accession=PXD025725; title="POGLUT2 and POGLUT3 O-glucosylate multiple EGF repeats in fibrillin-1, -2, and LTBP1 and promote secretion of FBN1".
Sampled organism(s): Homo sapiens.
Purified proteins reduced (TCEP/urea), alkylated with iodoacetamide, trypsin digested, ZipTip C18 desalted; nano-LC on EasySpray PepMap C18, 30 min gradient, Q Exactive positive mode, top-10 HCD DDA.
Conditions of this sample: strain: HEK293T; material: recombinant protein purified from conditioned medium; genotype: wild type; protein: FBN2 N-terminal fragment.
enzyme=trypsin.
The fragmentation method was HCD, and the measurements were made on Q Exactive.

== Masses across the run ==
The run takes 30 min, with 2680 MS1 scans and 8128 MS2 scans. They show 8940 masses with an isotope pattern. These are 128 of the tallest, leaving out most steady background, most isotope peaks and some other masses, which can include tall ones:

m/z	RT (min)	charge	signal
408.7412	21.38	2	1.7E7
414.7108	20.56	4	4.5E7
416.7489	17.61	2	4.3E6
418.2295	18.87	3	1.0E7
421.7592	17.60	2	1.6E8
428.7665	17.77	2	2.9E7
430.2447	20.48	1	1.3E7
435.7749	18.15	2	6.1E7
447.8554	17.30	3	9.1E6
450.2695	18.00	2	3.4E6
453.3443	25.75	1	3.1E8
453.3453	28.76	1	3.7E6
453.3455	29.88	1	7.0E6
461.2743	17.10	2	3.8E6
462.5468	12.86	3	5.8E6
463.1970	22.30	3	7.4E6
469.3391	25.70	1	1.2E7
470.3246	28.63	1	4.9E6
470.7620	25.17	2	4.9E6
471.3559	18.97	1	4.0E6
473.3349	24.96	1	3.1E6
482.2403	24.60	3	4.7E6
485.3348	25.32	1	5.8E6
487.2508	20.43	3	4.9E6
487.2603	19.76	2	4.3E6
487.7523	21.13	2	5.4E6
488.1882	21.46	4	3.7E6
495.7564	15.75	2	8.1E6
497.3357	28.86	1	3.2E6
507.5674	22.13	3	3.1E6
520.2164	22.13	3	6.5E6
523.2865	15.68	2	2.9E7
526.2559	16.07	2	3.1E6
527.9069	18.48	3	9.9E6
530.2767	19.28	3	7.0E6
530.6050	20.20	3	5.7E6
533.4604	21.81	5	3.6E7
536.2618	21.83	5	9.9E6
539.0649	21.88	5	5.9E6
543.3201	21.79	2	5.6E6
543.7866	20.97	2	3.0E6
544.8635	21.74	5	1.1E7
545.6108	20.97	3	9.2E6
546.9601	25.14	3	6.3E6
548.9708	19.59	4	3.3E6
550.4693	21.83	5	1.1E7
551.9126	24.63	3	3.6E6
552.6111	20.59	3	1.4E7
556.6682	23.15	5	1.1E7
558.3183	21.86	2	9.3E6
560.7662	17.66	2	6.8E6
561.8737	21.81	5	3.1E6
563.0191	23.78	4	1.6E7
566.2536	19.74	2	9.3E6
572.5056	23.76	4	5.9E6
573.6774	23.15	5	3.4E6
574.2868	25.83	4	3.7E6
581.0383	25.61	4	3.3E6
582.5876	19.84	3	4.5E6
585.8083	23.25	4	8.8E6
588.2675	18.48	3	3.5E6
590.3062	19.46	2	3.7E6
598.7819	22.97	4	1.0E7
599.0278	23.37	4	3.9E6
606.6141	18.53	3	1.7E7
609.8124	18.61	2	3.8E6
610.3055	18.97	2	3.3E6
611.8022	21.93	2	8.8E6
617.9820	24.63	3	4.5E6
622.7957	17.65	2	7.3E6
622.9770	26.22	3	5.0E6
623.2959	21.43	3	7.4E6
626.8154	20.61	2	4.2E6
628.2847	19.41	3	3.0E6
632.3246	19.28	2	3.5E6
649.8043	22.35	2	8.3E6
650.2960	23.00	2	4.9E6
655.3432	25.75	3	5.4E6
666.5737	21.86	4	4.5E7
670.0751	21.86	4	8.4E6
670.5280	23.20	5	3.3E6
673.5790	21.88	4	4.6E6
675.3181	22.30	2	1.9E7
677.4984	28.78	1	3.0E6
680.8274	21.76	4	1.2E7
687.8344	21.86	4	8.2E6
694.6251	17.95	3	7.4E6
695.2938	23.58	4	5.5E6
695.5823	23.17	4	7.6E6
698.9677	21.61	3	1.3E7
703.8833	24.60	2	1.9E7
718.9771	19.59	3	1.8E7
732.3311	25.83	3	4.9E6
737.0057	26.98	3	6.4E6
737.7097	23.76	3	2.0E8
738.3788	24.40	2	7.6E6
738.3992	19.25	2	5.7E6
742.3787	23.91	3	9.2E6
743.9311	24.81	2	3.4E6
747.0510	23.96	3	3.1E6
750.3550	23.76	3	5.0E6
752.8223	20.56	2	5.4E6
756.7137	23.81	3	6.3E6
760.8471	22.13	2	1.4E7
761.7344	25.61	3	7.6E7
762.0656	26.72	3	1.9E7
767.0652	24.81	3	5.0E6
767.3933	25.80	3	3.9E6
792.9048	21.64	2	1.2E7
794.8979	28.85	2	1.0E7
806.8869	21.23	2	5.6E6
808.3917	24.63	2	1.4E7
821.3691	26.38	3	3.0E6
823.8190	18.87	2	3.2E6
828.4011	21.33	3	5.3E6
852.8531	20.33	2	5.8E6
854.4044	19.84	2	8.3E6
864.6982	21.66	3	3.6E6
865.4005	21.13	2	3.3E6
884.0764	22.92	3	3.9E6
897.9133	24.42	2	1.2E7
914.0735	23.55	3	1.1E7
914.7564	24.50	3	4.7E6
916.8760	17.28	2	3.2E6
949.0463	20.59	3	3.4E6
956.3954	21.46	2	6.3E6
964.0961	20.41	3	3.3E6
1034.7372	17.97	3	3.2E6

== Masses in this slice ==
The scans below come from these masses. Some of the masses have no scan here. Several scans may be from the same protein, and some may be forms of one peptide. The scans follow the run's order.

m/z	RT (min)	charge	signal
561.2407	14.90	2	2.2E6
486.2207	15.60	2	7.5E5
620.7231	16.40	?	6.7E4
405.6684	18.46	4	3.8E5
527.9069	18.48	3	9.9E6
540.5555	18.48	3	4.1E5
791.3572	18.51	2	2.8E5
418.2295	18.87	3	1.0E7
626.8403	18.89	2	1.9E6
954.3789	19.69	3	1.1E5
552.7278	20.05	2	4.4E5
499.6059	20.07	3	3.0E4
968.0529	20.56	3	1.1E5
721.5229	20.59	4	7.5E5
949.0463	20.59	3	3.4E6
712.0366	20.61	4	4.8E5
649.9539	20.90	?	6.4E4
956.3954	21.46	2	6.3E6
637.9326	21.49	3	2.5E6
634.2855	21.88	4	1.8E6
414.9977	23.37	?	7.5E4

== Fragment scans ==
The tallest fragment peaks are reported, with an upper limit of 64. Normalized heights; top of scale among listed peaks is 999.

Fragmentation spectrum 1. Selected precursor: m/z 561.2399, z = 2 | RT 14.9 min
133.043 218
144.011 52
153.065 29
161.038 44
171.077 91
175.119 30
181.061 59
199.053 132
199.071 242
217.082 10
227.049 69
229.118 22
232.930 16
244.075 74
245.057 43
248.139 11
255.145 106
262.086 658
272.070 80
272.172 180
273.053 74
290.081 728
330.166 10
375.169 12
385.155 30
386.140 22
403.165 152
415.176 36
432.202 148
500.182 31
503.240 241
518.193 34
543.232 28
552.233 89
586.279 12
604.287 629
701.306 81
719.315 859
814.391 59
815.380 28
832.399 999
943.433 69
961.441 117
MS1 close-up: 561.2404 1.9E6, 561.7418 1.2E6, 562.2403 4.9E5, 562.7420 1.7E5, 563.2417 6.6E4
Peak annotations:
832.399,y7
719.315,y6
290.081,b2
262.086,a2
604.287,y5
199.071,internal-DT-H2O
503.240,y4
133.043,a1
272.172,y2
403.165,b3
432.202,y3
961.441,y8
255.145,y2-NH3
552.233,prec-H2O(2+)
701.306,y6-H2O
272.070,b2-H2O
943.433,y8-H2O
814.391,y7-H2O
415.176,y3-NH3
518.193,b4
500.182,b4-H2O
175.119,y1
385.155,b3-H2O
229.118,internal-LD
375.169,a3
586.279,y5-H2O
217.082,internal-DT
330.166,internal-LDT
Peptide call: C[+57.0215]ELDTAC[+57.0215]PR, 0.99
Source protein: Fibrillin-2 (FBN2, P35556)

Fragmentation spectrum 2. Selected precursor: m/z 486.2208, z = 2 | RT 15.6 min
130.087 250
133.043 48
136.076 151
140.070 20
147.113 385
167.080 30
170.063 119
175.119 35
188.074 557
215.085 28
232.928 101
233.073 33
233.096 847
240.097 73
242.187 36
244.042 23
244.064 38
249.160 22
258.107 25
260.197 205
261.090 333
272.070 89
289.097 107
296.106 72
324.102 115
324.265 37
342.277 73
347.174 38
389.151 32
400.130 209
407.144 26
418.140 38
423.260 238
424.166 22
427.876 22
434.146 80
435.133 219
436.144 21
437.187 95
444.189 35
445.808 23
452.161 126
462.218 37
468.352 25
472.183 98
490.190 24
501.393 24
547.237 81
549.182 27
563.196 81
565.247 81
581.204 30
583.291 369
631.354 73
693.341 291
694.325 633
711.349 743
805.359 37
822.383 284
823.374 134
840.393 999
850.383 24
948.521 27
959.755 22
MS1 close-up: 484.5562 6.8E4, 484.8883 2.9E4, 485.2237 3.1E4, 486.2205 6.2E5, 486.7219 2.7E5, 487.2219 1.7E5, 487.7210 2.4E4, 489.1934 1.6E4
Peak annotations:
840.393,y6
233.096,a2
711.349,y5
694.325,y5-NH3
147.113,y1
583.291,y4
261.090,b2
822.383,y6-H2O
130.087,y1-NH3
423.260,y3
400.130,internal-EQC[+57.0215]-H2O
260.197,y2
136.076,immonium Y
823.374,y6-NH3
452.161,internal-QC[+57.0215]Y
324.102,internal-C[+57.0215]Y
289.097,internal-QC[+57.0215]
437.187,internal-C[+57.0215]YL
565.247,internal-QC[+57.0215]YL
240.097,internal-EQ-H2O
296.106,internal-C[+57.0215]Y-CO
133.043,immonium C(cam)
418.140,internal-EQC[+57.0215]
242.187,y2-H2O
389.151,b3
581.204,internal-EQC[+57.0215]Y
549.182,b4
258.107,internal-EQ
Peptide call: MEQC[+57.0215]YLK, 0.99
Source protein: Fibrillin-2 (FBN2, P35556)

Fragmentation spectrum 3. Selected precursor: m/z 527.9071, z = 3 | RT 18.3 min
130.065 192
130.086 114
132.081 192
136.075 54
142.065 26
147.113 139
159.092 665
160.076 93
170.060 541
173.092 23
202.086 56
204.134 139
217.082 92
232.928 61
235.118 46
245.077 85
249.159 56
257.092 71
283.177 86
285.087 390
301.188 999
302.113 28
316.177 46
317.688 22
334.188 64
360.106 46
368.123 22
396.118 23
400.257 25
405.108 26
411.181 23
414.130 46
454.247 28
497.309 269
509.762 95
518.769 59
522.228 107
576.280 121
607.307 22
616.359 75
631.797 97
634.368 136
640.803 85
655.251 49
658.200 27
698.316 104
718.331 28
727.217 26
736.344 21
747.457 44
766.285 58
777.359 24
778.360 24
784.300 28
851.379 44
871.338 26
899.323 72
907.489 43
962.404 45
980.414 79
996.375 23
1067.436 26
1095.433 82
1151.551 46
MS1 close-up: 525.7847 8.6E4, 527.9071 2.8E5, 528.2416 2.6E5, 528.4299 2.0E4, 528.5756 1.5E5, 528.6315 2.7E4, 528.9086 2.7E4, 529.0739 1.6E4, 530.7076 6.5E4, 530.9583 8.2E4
Peak annotations:
301.188,y3
159.092,immonium W
497.309,y5
204.134,y2
147.113,y1
634.368,y6
576.280,y10(2+)
130.086,y1-NH3
522.228,prec-NH3(3+)
698.316,y12(2+)
631.797,y11-H2O(2+)
509.762,y9-H2O(2+)
217.082,internal-DE-CO
283.177,y3-H2O
640.803,y11(2+)
245.077,internal-DE
334.188,internal-HPV
518.769,y9(2+)
249.159,y5(2+)
235.118,internal-HP
1151.551,y10
360.106,internal-DED
747.457,y7
907.489,y8
302.113,b2
454.247,y8(2+)
405.108,internal-DEC[+57.0215]
400.257,y4
411.181,internal-C[+57.0215]IH
317.688,y6(2+)
Peptide call: WDEDEC[+57.0215]IHPVPGK, 0.99
Source protein: Fibrillin-2 (FBN2, P35556)

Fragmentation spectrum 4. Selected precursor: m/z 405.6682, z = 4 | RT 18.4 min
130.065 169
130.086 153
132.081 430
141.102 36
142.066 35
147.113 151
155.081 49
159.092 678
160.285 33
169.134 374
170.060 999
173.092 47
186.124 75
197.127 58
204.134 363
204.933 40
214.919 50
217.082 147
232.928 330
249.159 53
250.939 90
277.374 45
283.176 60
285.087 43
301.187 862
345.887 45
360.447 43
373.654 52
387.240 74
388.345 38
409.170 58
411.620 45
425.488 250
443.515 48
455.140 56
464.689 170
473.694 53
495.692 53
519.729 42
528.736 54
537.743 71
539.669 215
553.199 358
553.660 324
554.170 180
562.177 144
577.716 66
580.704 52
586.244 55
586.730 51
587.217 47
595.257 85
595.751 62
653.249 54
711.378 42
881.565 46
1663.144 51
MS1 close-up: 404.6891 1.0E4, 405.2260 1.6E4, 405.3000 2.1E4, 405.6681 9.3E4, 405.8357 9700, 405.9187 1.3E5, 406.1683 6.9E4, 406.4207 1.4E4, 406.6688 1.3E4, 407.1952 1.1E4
Relative to scan 3, this peptide measures about 37.94 Da heavier. Shared peaks include scan 3's y1, y2, y3 and y5(2+). Shifted by that mass, divided by the ion's charge: that scan's y9(2+) to 537.743, y10(2+) to 595.257.
Peak annotations:
301.187,y3
159.092,immonium W
204.134,y2
130.086,y1-NH3
147.113,y1
562.177,b8(2+)
595.257,y10(2+)
186.124,y2-H2O
537.743,y9(2+)
283.176,y3-H2O
586.244,y10-H2O(2+)
528.736,y9-H2O(2+)
249.159,y5(2+)
Peptide call: WDEDEC[+57.0215]IHPVPGK + a calcium ion in place of two protons (+37.947 Da) (site open), 0.90
Source protein: Fibrillin-2 (FBN2, P35556)

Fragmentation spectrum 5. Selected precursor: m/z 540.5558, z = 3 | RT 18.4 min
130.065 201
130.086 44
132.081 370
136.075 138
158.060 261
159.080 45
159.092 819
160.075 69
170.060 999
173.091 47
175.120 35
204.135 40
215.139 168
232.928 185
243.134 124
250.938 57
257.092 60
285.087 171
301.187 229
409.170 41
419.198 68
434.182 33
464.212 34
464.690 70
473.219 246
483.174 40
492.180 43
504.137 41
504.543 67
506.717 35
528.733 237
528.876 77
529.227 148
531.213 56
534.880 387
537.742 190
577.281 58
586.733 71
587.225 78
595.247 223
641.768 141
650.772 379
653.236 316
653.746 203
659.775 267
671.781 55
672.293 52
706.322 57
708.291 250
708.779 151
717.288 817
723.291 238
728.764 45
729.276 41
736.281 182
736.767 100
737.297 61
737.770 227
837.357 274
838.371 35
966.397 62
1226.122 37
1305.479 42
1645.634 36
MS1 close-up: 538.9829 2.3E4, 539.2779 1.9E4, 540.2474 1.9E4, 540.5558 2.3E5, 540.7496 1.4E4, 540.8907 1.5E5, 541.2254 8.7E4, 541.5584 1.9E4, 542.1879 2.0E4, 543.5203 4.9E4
The same neutral mass as scan 4, at another charge and at about the same time. The peaks in common include that scan's y2, y3, y9(2+) and y10(2+).
Peak annotations:
159.092,immonium W
717.288,y12(2+)
534.880,prec-NH3(3+)
650.772,y11-H2O(2+)
659.775,y11(2+)
708.291,y12-H2O(2+)
528.733,y9-H2O(2+)
301.187,y3
595.247,y10(2+)
537.742,y9(2+)
708.779,y12-NH3(2+)
529.227,y9-NH3(2+)
586.733,y10-NH3(2+)
130.086,y1-NH3
204.135,y2
Peptide call: WDEDEC[+57.0215]IHPVPGK with a calcium ion in place of two protons (+37.947 Da) (unlocalised), 0.90
Source protein: Fibrillin-2 (FBN2, P35556)

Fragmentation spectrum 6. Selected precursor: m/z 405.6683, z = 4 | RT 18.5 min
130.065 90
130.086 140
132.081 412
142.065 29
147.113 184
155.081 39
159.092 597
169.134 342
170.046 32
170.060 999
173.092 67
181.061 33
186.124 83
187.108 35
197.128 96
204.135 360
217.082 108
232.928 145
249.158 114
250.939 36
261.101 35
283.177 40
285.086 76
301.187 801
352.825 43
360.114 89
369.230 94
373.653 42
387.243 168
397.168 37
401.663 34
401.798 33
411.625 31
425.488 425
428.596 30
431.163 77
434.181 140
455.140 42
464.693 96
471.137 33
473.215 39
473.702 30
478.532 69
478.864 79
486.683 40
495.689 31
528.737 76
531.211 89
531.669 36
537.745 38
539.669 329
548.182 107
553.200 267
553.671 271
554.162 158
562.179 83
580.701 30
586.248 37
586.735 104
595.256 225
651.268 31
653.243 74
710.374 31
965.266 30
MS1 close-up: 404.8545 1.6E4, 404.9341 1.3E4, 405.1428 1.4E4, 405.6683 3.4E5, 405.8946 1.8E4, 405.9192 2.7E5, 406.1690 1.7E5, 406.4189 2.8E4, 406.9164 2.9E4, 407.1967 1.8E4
Same precursor as scan 4 and at about the same time. The peaks in common include scan 4's b8(2+), y1, y2, y3, y5(2+), y9(2+) and y10(2+).
Peak annotations:
301.187,y3
159.092,immonium W
204.135,y2
595.256,y10(2+)
147.113,y1
130.086,y1-NH3
249.158,y5(2+)
586.735,y10-NH3(2+)
186.124,y2-H2O
562.179,b8(2+)
478.864,y12(3+) isotope
431.163,b3
528.737,y9-H2O(2+)
478.532,y12(3+)
283.177,y3-H2O
537.745,y9(2+)
397.168,y10(3+)
586.248,y10-H2O(2+)
187.108,y2-NH3
651.268,y11-NH3(2+)
Peptide call: WDEDEC[+57.0215]IHPVPGK and a calcium ion in place of two protons (+37.947 Da), position not fixed by the fragments, 0.90
Source protein: Fibrillin-2 (FBN2, P35556)

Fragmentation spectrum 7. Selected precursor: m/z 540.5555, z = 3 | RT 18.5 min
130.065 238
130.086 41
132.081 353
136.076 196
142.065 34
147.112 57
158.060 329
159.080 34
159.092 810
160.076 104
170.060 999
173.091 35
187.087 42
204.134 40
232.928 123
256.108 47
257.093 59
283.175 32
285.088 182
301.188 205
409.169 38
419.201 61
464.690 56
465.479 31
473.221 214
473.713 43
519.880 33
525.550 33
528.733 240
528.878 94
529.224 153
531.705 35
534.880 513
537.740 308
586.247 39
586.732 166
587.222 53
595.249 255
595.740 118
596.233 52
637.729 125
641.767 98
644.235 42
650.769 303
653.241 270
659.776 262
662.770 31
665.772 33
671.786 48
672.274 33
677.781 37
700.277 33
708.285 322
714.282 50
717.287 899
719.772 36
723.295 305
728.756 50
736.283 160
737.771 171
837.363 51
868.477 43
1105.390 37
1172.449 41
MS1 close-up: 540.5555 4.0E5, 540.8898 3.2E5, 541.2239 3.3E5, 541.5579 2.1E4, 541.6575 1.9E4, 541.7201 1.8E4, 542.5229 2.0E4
Same neutral mass as scan 6, at another charge and at about the same time. Shared peaks include that scan's y1, y2, y3, y9(2+) and y10(2+).
Peak annotations:
717.287,y12(2+)
159.092,immonium W
534.880,prec-NH3(3+)
708.285,y12-H2O(2+)
537.740,y9(2+)
650.769,y11-H2O(2+)
659.776,y11(2+)
595.249,y10(2+)
528.733,y9-H2O(2+)
301.188,y3
586.732,y10-NH3(2+)
529.224,y9-NH3(2+)
147.112,y1
130.086,y1-NH3
1172.449,y10-NH3
204.134,y2
586.247,y10-H2O(2+)
283.175,y3-H2O
Peptide call: WDEDEC[+57.0215]IHPVPGK, carrying a calcium ion in place of two protons (+37.947 Da) at an undetermined site, 0.90
Source protein: Fibrillin-2 (FBN2, P35556)

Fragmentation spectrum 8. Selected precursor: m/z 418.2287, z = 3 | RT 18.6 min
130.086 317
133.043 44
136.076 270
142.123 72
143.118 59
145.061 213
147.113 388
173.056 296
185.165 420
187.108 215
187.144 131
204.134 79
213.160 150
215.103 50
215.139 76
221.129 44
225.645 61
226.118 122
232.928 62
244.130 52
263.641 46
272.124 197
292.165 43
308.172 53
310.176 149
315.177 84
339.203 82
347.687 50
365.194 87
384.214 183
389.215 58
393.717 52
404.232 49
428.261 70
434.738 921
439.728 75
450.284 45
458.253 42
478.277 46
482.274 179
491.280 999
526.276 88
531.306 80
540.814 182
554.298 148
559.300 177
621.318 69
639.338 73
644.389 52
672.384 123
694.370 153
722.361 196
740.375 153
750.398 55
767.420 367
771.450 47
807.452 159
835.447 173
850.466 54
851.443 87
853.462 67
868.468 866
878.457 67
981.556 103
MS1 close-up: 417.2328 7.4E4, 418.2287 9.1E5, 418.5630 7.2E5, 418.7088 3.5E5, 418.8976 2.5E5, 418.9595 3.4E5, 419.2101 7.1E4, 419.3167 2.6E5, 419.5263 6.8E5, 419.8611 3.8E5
Peak annotations:
491.280,y8(2+)
434.738,y7(2+)
868.468,y7
185.165,internal-VL-CO
147.113,y1
767.420,y6
130.086,y1-NH3
173.056,b2
136.076,immonium Y
187.108,internal-DV-CO
145.061,a2
272.124,b3
384.214,y6(2+)
540.814,y9(2+)
482.274,y8-H2O(2+)
213.160,internal-VL
310.176,y2
554.298,y4
187.144,internal-LT-CO
981.556,y8
851.443,y7-NH3
315.177,internal-TGR
215.139,internal-LT
428.261,internal-LTGR
750.398,y6-NH3
850.466,y7-H2O
244.130,a3
215.103,internal-DV
292.165,y2-H2O
458.253,internal-GRPF
Peptide call: GDVLTGRPFYK, 0.99
Source protein: Fibrillin-2 (FBN2, P35556)
Another precursor seems to contribute: GLHGIC[+57.0215]M[+15.9949]TFLHNAGK/4 at m/z 418.71, with y2 204.134, b3 308.172, b4 365.194, y4 389.215, b5 478.277, y5 526.276

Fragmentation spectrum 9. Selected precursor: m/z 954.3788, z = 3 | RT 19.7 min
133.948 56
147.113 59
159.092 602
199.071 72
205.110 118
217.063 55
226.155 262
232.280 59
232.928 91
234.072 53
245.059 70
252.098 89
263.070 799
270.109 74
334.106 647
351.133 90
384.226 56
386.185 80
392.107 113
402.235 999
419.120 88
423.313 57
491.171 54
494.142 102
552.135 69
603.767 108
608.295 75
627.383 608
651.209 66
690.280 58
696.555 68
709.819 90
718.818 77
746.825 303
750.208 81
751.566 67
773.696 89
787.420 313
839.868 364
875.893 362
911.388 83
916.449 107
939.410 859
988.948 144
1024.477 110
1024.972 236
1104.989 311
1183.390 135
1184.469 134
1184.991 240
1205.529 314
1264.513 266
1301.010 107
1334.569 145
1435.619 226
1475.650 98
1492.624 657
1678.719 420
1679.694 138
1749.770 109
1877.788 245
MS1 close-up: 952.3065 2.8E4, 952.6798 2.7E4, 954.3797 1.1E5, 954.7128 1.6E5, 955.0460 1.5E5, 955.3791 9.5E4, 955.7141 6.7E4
Peak annotations:
402.235,y4
939.410,y17(2+)
263.070,b2
1492.624,y13
334.106,b3
627.383,y6
159.092,immonium W
1678.719,y14
839.868,y14(2+)
1205.529,y10
787.420,y7
746.825,y13(2+)
1264.513,y22(2+)
226.155,internal-PK
1024.972,y19(2+) isotope
1435.619,y12
1334.569,y11
988.948,y18(2+)
1183.390,b11
392.107,internal-AC[+57.0215]C[+57.0215]
1024.477,y19(2+)
1749.770,y15
916.449,y8
494.142,b4
419.120,internal-EC[+57.0215]E
386.185,internal-C[+57.0215]PK
270.109,b3-CH4SO
199.071,b2-CH4SO
245.059,b2-H2O
552.135,internal-AC[+57.0215]C[+57.0215]C[+57.0215]
147.113,y1
384.226,y4-H2O
491.171,internal-C[+57.0215]C[+57.0215]AV
Peptide call: M[+15.9949]DAC[+57.0215]C[+57.0215]C[+57.0215]AVGAAWGTEC[+57.0215]EEC[+57.0215]PKPGTK, 0.99
Source protein: Fibrillin-2 (FBN2, P35556)

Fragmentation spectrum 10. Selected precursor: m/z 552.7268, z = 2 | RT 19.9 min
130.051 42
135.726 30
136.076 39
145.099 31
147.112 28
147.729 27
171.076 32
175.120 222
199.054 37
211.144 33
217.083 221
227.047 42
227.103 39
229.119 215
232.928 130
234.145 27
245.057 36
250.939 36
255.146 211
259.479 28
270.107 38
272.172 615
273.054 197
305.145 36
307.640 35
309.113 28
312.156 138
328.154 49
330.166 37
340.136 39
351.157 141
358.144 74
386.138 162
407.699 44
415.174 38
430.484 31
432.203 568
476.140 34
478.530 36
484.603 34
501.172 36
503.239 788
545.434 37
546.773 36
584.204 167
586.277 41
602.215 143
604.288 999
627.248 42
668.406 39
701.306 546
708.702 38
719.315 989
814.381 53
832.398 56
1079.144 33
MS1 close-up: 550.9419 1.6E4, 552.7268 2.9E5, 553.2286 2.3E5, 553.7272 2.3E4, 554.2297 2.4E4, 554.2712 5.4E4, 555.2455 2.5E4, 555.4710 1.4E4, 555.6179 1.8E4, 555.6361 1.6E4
Relative to scan 1, this peptide measures about 17.03 Da lighter. Shared peaks include scan 1's y1, y2, y3, y4, y5, y6 and y7. Shifted by that mass: scan 1's b2 to 273.054, b3 to 386.138.
Peak annotations:
604.288,y5
719.315,y6
503.239,y4
272.172,y2
432.203,y3
701.306,y6-H2O
175.120,y1
217.083,internal-DT
229.119,internal-LD
255.146,y2-NH3
273.054,b2
584.204,b5-H2O
386.138,b3
602.215,b5
351.157,y6-H2O(2+)
312.156,internal-LDT-H2O
358.144,a3
832.398,y7
814.381,y7-H2O
407.699,y7-H2O(2+)
586.277,y5-H2O
415.174,y3-NH3
330.166,internal-LDT
245.057,a2
Peptide call: C[+39.9949]ELDTAC[+57.0215]PR, 0.75
Source protein: Fibrillin-2 (FBN2, P35556), if the peptide is right

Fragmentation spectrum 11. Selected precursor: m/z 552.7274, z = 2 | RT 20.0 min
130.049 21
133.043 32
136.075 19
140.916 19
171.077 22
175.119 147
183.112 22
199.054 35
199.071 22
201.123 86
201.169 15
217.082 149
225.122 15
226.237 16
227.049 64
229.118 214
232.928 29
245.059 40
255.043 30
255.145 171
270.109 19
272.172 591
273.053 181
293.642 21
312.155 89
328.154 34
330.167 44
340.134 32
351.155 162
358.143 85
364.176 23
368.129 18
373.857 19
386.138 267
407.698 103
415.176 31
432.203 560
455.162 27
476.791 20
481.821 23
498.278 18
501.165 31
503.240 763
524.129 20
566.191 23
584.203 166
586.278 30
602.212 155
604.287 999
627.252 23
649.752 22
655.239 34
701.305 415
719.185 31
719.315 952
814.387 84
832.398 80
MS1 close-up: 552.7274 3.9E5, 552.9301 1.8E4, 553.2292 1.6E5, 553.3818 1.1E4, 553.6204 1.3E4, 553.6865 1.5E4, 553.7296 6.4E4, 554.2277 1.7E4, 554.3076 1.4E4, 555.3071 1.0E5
Relative to scan 1, the neutral mass is about 17.03 Da lighter. Recurring here: that scan's y1, y2, y3, y4, y5, y6 and y7. Moved by the same mass: scan 1's b2 to 273.053, b3 to 386.138, b4 to 501.165.
Peak annotations:
604.287,y5
719.315,y6
503.240,y4
272.172,y2
432.203,y3
701.305,y6-H2O
386.138,b3
229.118,internal-LD
273.053,b2
255.145,y2-NH3
584.203,b5-H2O
351.155,y6-H2O(2+)
602.212,b5
217.082,internal-DT
175.119,y1
407.698,y7-H2O(2+)
312.155,internal-LDT-H2O
201.123,internal-LD-CO
358.143,a3
814.387,y7-H2O
832.398,y7
330.167,internal-LDT
245.059,a2
655.239,b6-H2O
133.043,immonium C(cam)
501.165,b4
415.176,y3-NH3
255.043,b2-H2O
586.278,y5-H2O
199.071,internal-DT-H2O
293.642,y5-H2O(2+)
368.129,b3-H2O
Peptide call: C[+39.9949]ELDTAC[+57.0215]PR, 0.75
Source protein: Fibrillin-2 (FBN2, P35556), if the peptide is right

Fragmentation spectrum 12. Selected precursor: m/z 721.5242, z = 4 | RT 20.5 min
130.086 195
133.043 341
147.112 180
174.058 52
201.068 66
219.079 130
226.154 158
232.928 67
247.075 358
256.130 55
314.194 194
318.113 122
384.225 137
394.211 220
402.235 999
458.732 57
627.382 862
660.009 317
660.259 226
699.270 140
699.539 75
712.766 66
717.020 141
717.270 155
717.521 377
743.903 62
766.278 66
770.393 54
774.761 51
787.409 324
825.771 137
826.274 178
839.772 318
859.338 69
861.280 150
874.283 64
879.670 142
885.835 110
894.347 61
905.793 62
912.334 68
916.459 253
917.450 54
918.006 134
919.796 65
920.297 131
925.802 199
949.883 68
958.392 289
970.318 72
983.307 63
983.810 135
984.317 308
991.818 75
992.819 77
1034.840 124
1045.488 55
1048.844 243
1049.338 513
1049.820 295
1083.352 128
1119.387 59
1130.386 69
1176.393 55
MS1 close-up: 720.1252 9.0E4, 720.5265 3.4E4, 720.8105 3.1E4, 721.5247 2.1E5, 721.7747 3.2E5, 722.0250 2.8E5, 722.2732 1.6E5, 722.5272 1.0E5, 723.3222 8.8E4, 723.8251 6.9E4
Peak annotations:
402.235,y4
627.382,y6
717.521,prec-NH3(4+) isotope
247.075,b2
133.043,immonium C(cam)
787.409,y7
660.009,y23(4+)
958.392,y17(2+)
916.459,y8
660.259,y23(4+) isotope
394.211,y7(2+)
130.086,y1-NH3
314.194,y6(2+)
147.112,y1
226.154,internal-PK
717.270,prec-NH3(4+)
879.670,y23(3+)
717.020,prec-H2O(4+)
384.225,y4-H2O
918.006,y24(3+)
219.079,a2
318.113,b3
885.835,y15-NH3(2+)
949.883,y17-NH3(2+)
894.347,y15(2+)
458.732,y8(2+)
1045.488,y9
256.130,internal-PGT
770.393,y7-NH3
Peptide call: MDAC[+57.0215]C[+57.0215]C[+57.0215]AVGAAWGTEC[+57.0215]EEC[+57.0215]PKPGTK, carrying a calcium ion in place of two protons (+37.947 Da) at an undetermined site, 0.40
Source protein: Fibrillin-2 (FBN2, P35556), if the peptide is right

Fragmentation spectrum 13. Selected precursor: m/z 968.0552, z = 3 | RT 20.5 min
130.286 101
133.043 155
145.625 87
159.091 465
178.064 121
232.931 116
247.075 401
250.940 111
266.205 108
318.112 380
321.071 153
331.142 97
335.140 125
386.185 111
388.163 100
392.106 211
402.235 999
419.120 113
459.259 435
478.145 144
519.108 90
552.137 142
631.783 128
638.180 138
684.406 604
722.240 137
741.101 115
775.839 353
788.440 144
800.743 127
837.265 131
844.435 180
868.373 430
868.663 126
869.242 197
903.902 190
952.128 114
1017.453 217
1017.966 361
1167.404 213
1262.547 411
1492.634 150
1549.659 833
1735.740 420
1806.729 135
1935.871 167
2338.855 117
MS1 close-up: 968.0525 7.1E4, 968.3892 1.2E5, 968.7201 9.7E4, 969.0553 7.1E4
Peak annotations:
402.235,y4
1549.659,y13
684.406,y6
159.091,immonium W
868.373,y14(2+)
1735.740,y14
1262.547,y10
247.075,b2
318.112,b3
1017.453,y18(2+)
1167.404,b11
392.106,internal-AC[+57.0215]C[+57.0215]
869.242,b7
903.902,y15(2+)
844.435,y7
133.043,immonium C(cam)
321.071,internal-C[+57.0215]C[+57.0215]
1492.634,y12
478.145,b4
552.137,internal-AC[+57.0215]C[+57.0215]C[+57.0215]
638.180,b5
631.783,y10(2+)
419.120,internal-EC[+57.0215]E
386.185,internal-GAAW
388.163,internal-C[+57.0215]AVG
331.142,internal-C[+57.0215]AV
Peptide call: MDAC[+57.0215]C[+57.0215]C[+57.0215]AVGAAWGTEC[+57.0215]EEC[+57.0215]PK[+57.0215]PGTK, 0.70
Source protein: Fibrillin-2 (FBN2, P35556), if the peptide is right

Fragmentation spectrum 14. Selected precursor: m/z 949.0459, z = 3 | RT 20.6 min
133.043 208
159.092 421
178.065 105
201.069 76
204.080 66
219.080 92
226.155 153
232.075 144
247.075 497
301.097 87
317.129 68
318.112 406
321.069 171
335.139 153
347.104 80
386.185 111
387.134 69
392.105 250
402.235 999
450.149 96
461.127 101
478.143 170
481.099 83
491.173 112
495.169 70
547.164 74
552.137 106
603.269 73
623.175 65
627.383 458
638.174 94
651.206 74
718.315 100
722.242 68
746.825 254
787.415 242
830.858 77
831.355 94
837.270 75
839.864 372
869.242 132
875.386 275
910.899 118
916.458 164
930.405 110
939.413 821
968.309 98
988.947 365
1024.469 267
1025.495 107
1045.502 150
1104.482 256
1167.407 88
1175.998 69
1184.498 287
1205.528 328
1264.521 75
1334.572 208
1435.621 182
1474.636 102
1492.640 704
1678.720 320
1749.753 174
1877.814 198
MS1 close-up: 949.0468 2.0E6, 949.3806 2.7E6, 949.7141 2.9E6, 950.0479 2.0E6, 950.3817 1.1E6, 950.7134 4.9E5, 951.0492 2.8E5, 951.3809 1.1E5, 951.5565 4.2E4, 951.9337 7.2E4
Compared with scan 9, the neutral mass is about 16.00 Da lighter. Shared peaks include scan 9's y13(2+), y14, y14(2+), y15, y17(2+), y18(2+), y19(2+) and y22(2+). Shifted by that mass: that scan's b2 to 247.075, b3 to 318.112, b4 to 478.143, b11 to 1167.407.
Peak annotations:
402.235,y4
939.413,y17(2+)
1492.640,y13
247.075,b2
627.383,y6
159.092,immonium W
318.112,b3
839.864,y14(2+)
988.947,y18(2+)
1205.528,y10
1678.720,y14
1184.498,y21(2+)
875.386,y15(2+)
1024.469,y19(2+)
1104.482,y20(2+)
746.825,y13(2+)
392.105,internal-AC[+57.0215]C[+57.0215]
787.415,y7
1334.572,y11
133.043,immonium C(cam)
1877.814,y17
1435.621,y12
1749.753,y15
321.069,internal-C[+57.0215]C[+57.0215]
478.143,b4
916.458,y8
226.155,internal-PK
1045.502,y9
232.075,internal-AC[+57.0215]
869.242,b7
910.899,y16(2+)
491.173,internal-C[+57.0215]C[+57.0215]AV
386.185,internal-C[+57.0215]PK
930.405,y17-H2O(2+)
552.137,internal-AC[+57.0215]C[+57.0215]C[+57.0215]
1474.636,y13-H2O
718.315,y12(2+)
968.309,b8
450.149,a4
831.355,y14-NH3(2+)
638.174,b5
219.080,a2
1167.407,b11
481.099,internal-C[+57.0215]C[+57.0215]C[+57.0215]
347.104,internal-DAC[+57.0215]
830.858,y14-H2O(2+)
1264.521,y22(2+)
603.269,y10(2+)
387.134,internal-EC[+57.0215]P
204.080,internal-AC[+57.0215]-CO
Peptide call: MDAC[+57.0215]C[+57.0215]C[+57.0215]AVGAAWGTEC[+57.0215]EEC[+57.0215]PKPGTK, 0.99
Source protein: Fibrillin-2 (FBN2, P35556)

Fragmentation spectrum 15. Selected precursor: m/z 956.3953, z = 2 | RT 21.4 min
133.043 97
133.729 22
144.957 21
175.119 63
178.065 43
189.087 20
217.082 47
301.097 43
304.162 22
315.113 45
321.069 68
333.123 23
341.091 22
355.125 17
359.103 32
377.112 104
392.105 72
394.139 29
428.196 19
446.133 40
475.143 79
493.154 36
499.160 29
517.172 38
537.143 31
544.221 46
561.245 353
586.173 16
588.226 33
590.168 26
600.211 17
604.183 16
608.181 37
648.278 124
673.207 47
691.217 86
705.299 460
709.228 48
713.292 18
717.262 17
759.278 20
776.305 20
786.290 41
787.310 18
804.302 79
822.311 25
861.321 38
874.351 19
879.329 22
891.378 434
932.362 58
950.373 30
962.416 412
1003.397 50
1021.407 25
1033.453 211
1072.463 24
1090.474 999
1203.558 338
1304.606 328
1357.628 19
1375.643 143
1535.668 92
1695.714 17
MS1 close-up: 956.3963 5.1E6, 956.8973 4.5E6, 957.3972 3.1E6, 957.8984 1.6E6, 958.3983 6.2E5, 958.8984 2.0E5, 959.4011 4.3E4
Peak annotations:
1090.474,y10
705.299,y6
891.378,y7
962.416,y8
561.245,y4
1203.558,y11
1304.606,y12
1033.453,y9
1375.643,y13
648.278,y5
377.112,b3
133.043,immonium C(cam)
1535.668,y14
691.217,b6-H2O
804.302,b7-H2O
392.105,internal-C[+57.0215]C[+57.0215]A
321.069,internal-C[+57.0215]C[+57.0215]
175.119,y1
932.362,b9-H2O
1003.397,b10-H2O
709.228,b6
217.082,b2
544.221,y4-NH3
315.113,internal-C[+57.0215]AT-H2O
861.321,b8-H2O
608.181,b5
493.154,internal-C[+57.0215]C[+57.0215]AT
359.103,b3-H2O
537.143,b4
950.373,b9
590.168,b5-H2O
1021.407,b10
822.311,b7
1072.463,y10-H2O
333.123,internal-C[+57.0215]AT
879.329,b8
304.162,y2
189.087,a2
428.196,internal-WGSP
874.351,y7-NH3
1357.628,y13-H2O
1695.714,y15
Peptide call: SEC[+57.0215]C[+57.0215]ATLGAAWGSPC[+57.0215]ER, 0.99
Source protein: Fibrillin-2 (FBN2, P35556) (or a close relative)

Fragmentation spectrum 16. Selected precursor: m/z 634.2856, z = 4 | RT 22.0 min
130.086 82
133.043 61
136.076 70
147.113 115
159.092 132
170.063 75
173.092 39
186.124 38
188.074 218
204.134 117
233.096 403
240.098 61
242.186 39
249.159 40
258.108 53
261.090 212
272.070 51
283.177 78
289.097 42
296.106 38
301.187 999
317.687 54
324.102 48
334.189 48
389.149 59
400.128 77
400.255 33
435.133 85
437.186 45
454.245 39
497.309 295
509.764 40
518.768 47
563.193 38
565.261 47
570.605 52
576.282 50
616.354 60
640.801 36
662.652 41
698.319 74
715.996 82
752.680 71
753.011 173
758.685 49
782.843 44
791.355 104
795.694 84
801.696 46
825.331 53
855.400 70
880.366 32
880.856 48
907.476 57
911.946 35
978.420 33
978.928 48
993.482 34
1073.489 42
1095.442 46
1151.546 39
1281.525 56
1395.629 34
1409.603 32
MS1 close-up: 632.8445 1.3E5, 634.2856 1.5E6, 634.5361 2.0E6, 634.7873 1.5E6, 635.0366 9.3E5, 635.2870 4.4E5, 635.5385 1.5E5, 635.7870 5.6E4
Compared with scan 3, this peptide measures about 952.41 Da heavier. Recurring here: that scan's y6(2+), y8, y8(2+), y9(2+), y10, y10(2+), y11(2+) and y12(2+).
Peak annotations:
301.187,y3
233.096,a2
497.309,y5
261.090,b2
159.092,immonium W
204.134,y2
147.113,y1
791.355,y13(2+)
130.086,y1-NH3
715.996,y17(3+)
283.177,y3-H2O
698.319,y12(2+)
136.076,immonium Y
855.400,y14(2+)
133.043,immonium C(cam)
240.098,internal-EQ-H2O
389.149,b3
907.476,y8
317.687,y6(2+)
258.108,internal-EQ
825.331,b6
570.605,y14(3+)
576.282,y10(2+)
758.685,y18(3+)
334.189,internal-HPV
324.102,internal-C[+57.0215]Y
518.768,y9(2+)
801.696,y19(3+)
437.186,internal-C[+57.0215]YL
782.843,y13-NH3(2+)
1073.489,y17(2+)
289.097,internal-QC[+57.0215]
662.652,y16(3+)
509.764,y9-H2O(2+)
249.159,y5(2+)
1151.546,y10
242.186,internal-LK
454.245,y8(2+)
186.124,y2-H2O
296.106,internal-C[+57.0215]Y-CO
640.801,y11(2+)
911.946,y15(2+)
993.482,y16(2+)
1395.629,y12
400.255,y4
Peptide call: MEQC[+57.0215]YLKWDEDEC[+57.0215]IHPVPGK, 0.99
Source protein: Fibrillin-2 (FBN2, P35556)

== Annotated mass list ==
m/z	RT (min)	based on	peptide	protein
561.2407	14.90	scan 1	C[+57.0215]ELDTAC[+57.0215]PR	FBN2
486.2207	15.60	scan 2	MEQC[+57.0215]YLK	FBN2
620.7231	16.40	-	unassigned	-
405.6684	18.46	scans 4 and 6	WDEDEC[+57.0215]IHPVPGK with a calcium ion in place of two protons (+37.947 Da); the site is not settled	FBN2
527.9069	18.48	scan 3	WDEDEC[+57.0215]IHPVPGK	FBN2
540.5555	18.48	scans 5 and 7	WDEDEC[+57.0215]IHPVPGK, carrying a calcium ion in place of two protons (+37.947 Da) at an undetermined site	FBN2
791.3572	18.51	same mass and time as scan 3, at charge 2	WDEDEC[+57.0215]IHPVPGK	FBN2
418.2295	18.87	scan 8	GDVLTGRPFYK	FBN2
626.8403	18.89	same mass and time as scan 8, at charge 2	GDVLTGRPFYK	FBN2
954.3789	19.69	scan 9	M[+15.9949]DAC[+57.0215]C[+57.0215]C[+57.0215]AVGAAWGTEC[+57.0215]EEC[+57.0215]PKPGTK	FBN2
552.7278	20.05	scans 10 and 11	C[+39.9949]ELDTAC[+57.0215]PR (uncertain)	FBN2, if the peptide is right
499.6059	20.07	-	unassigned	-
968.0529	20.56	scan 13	MDAC[+57.0215]C[+57.0215]C[+57.0215]AVGAAWGTEC[+57.0215]EEC[+57.0215]PK[+57.0215]PGTK (uncertain)	FBN2, if the peptide is right
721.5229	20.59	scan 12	MDAC[+57.0215]C[+57.0215]C[+57.0215]AVGAAWGTEC[+57.0215]EEC[+57.0215]PKPGTK, carrying a calcium ion in place of two protons (+37.947 Da) at an undetermined site (only a guess)	FBN2, if the peptide is right
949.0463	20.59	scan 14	MDAC[+57.0215]C[+57.0215]C[+57.0215]AVGAAWGTEC[+57.0215]EEC[+57.0215]PKPGTK	FBN2
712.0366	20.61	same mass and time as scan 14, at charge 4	MDAC[+57.0215]C[+57.0215]C[+57.0215]AVGAAWGTEC[+57.0215]EEC[+57.0215]PKPGTK	FBN2
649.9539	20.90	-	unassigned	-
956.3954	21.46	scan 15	SEC[+57.0215]C[+57.0215]ATLGAAWGSPC[+57.0215]ER	FBN2 (or a close relative)
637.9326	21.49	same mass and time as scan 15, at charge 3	SEC[+57.0215]C[+57.0215]ATLGAAWGSPC[+57.0215]ER	FBN2 (or a close relative)
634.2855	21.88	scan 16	MEQC[+57.0215]YLKWDEDEC[+57.0215]IHPVPGK	FBN2
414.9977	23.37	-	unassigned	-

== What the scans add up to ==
- Scans 1, 2, 3, 4, 5, 6, 7, 8, 9, 14, 15 and 16: 7 peptides of Fibrillin-2 (FBN2, P35556). These scans cover residues 918-943, 1000-1019, 1022-1046 and 1062-1072 of its 2912 residues. 1 of the peptides could also come from a close relative. Scans 10, 11, 12 and 13 may belong here too.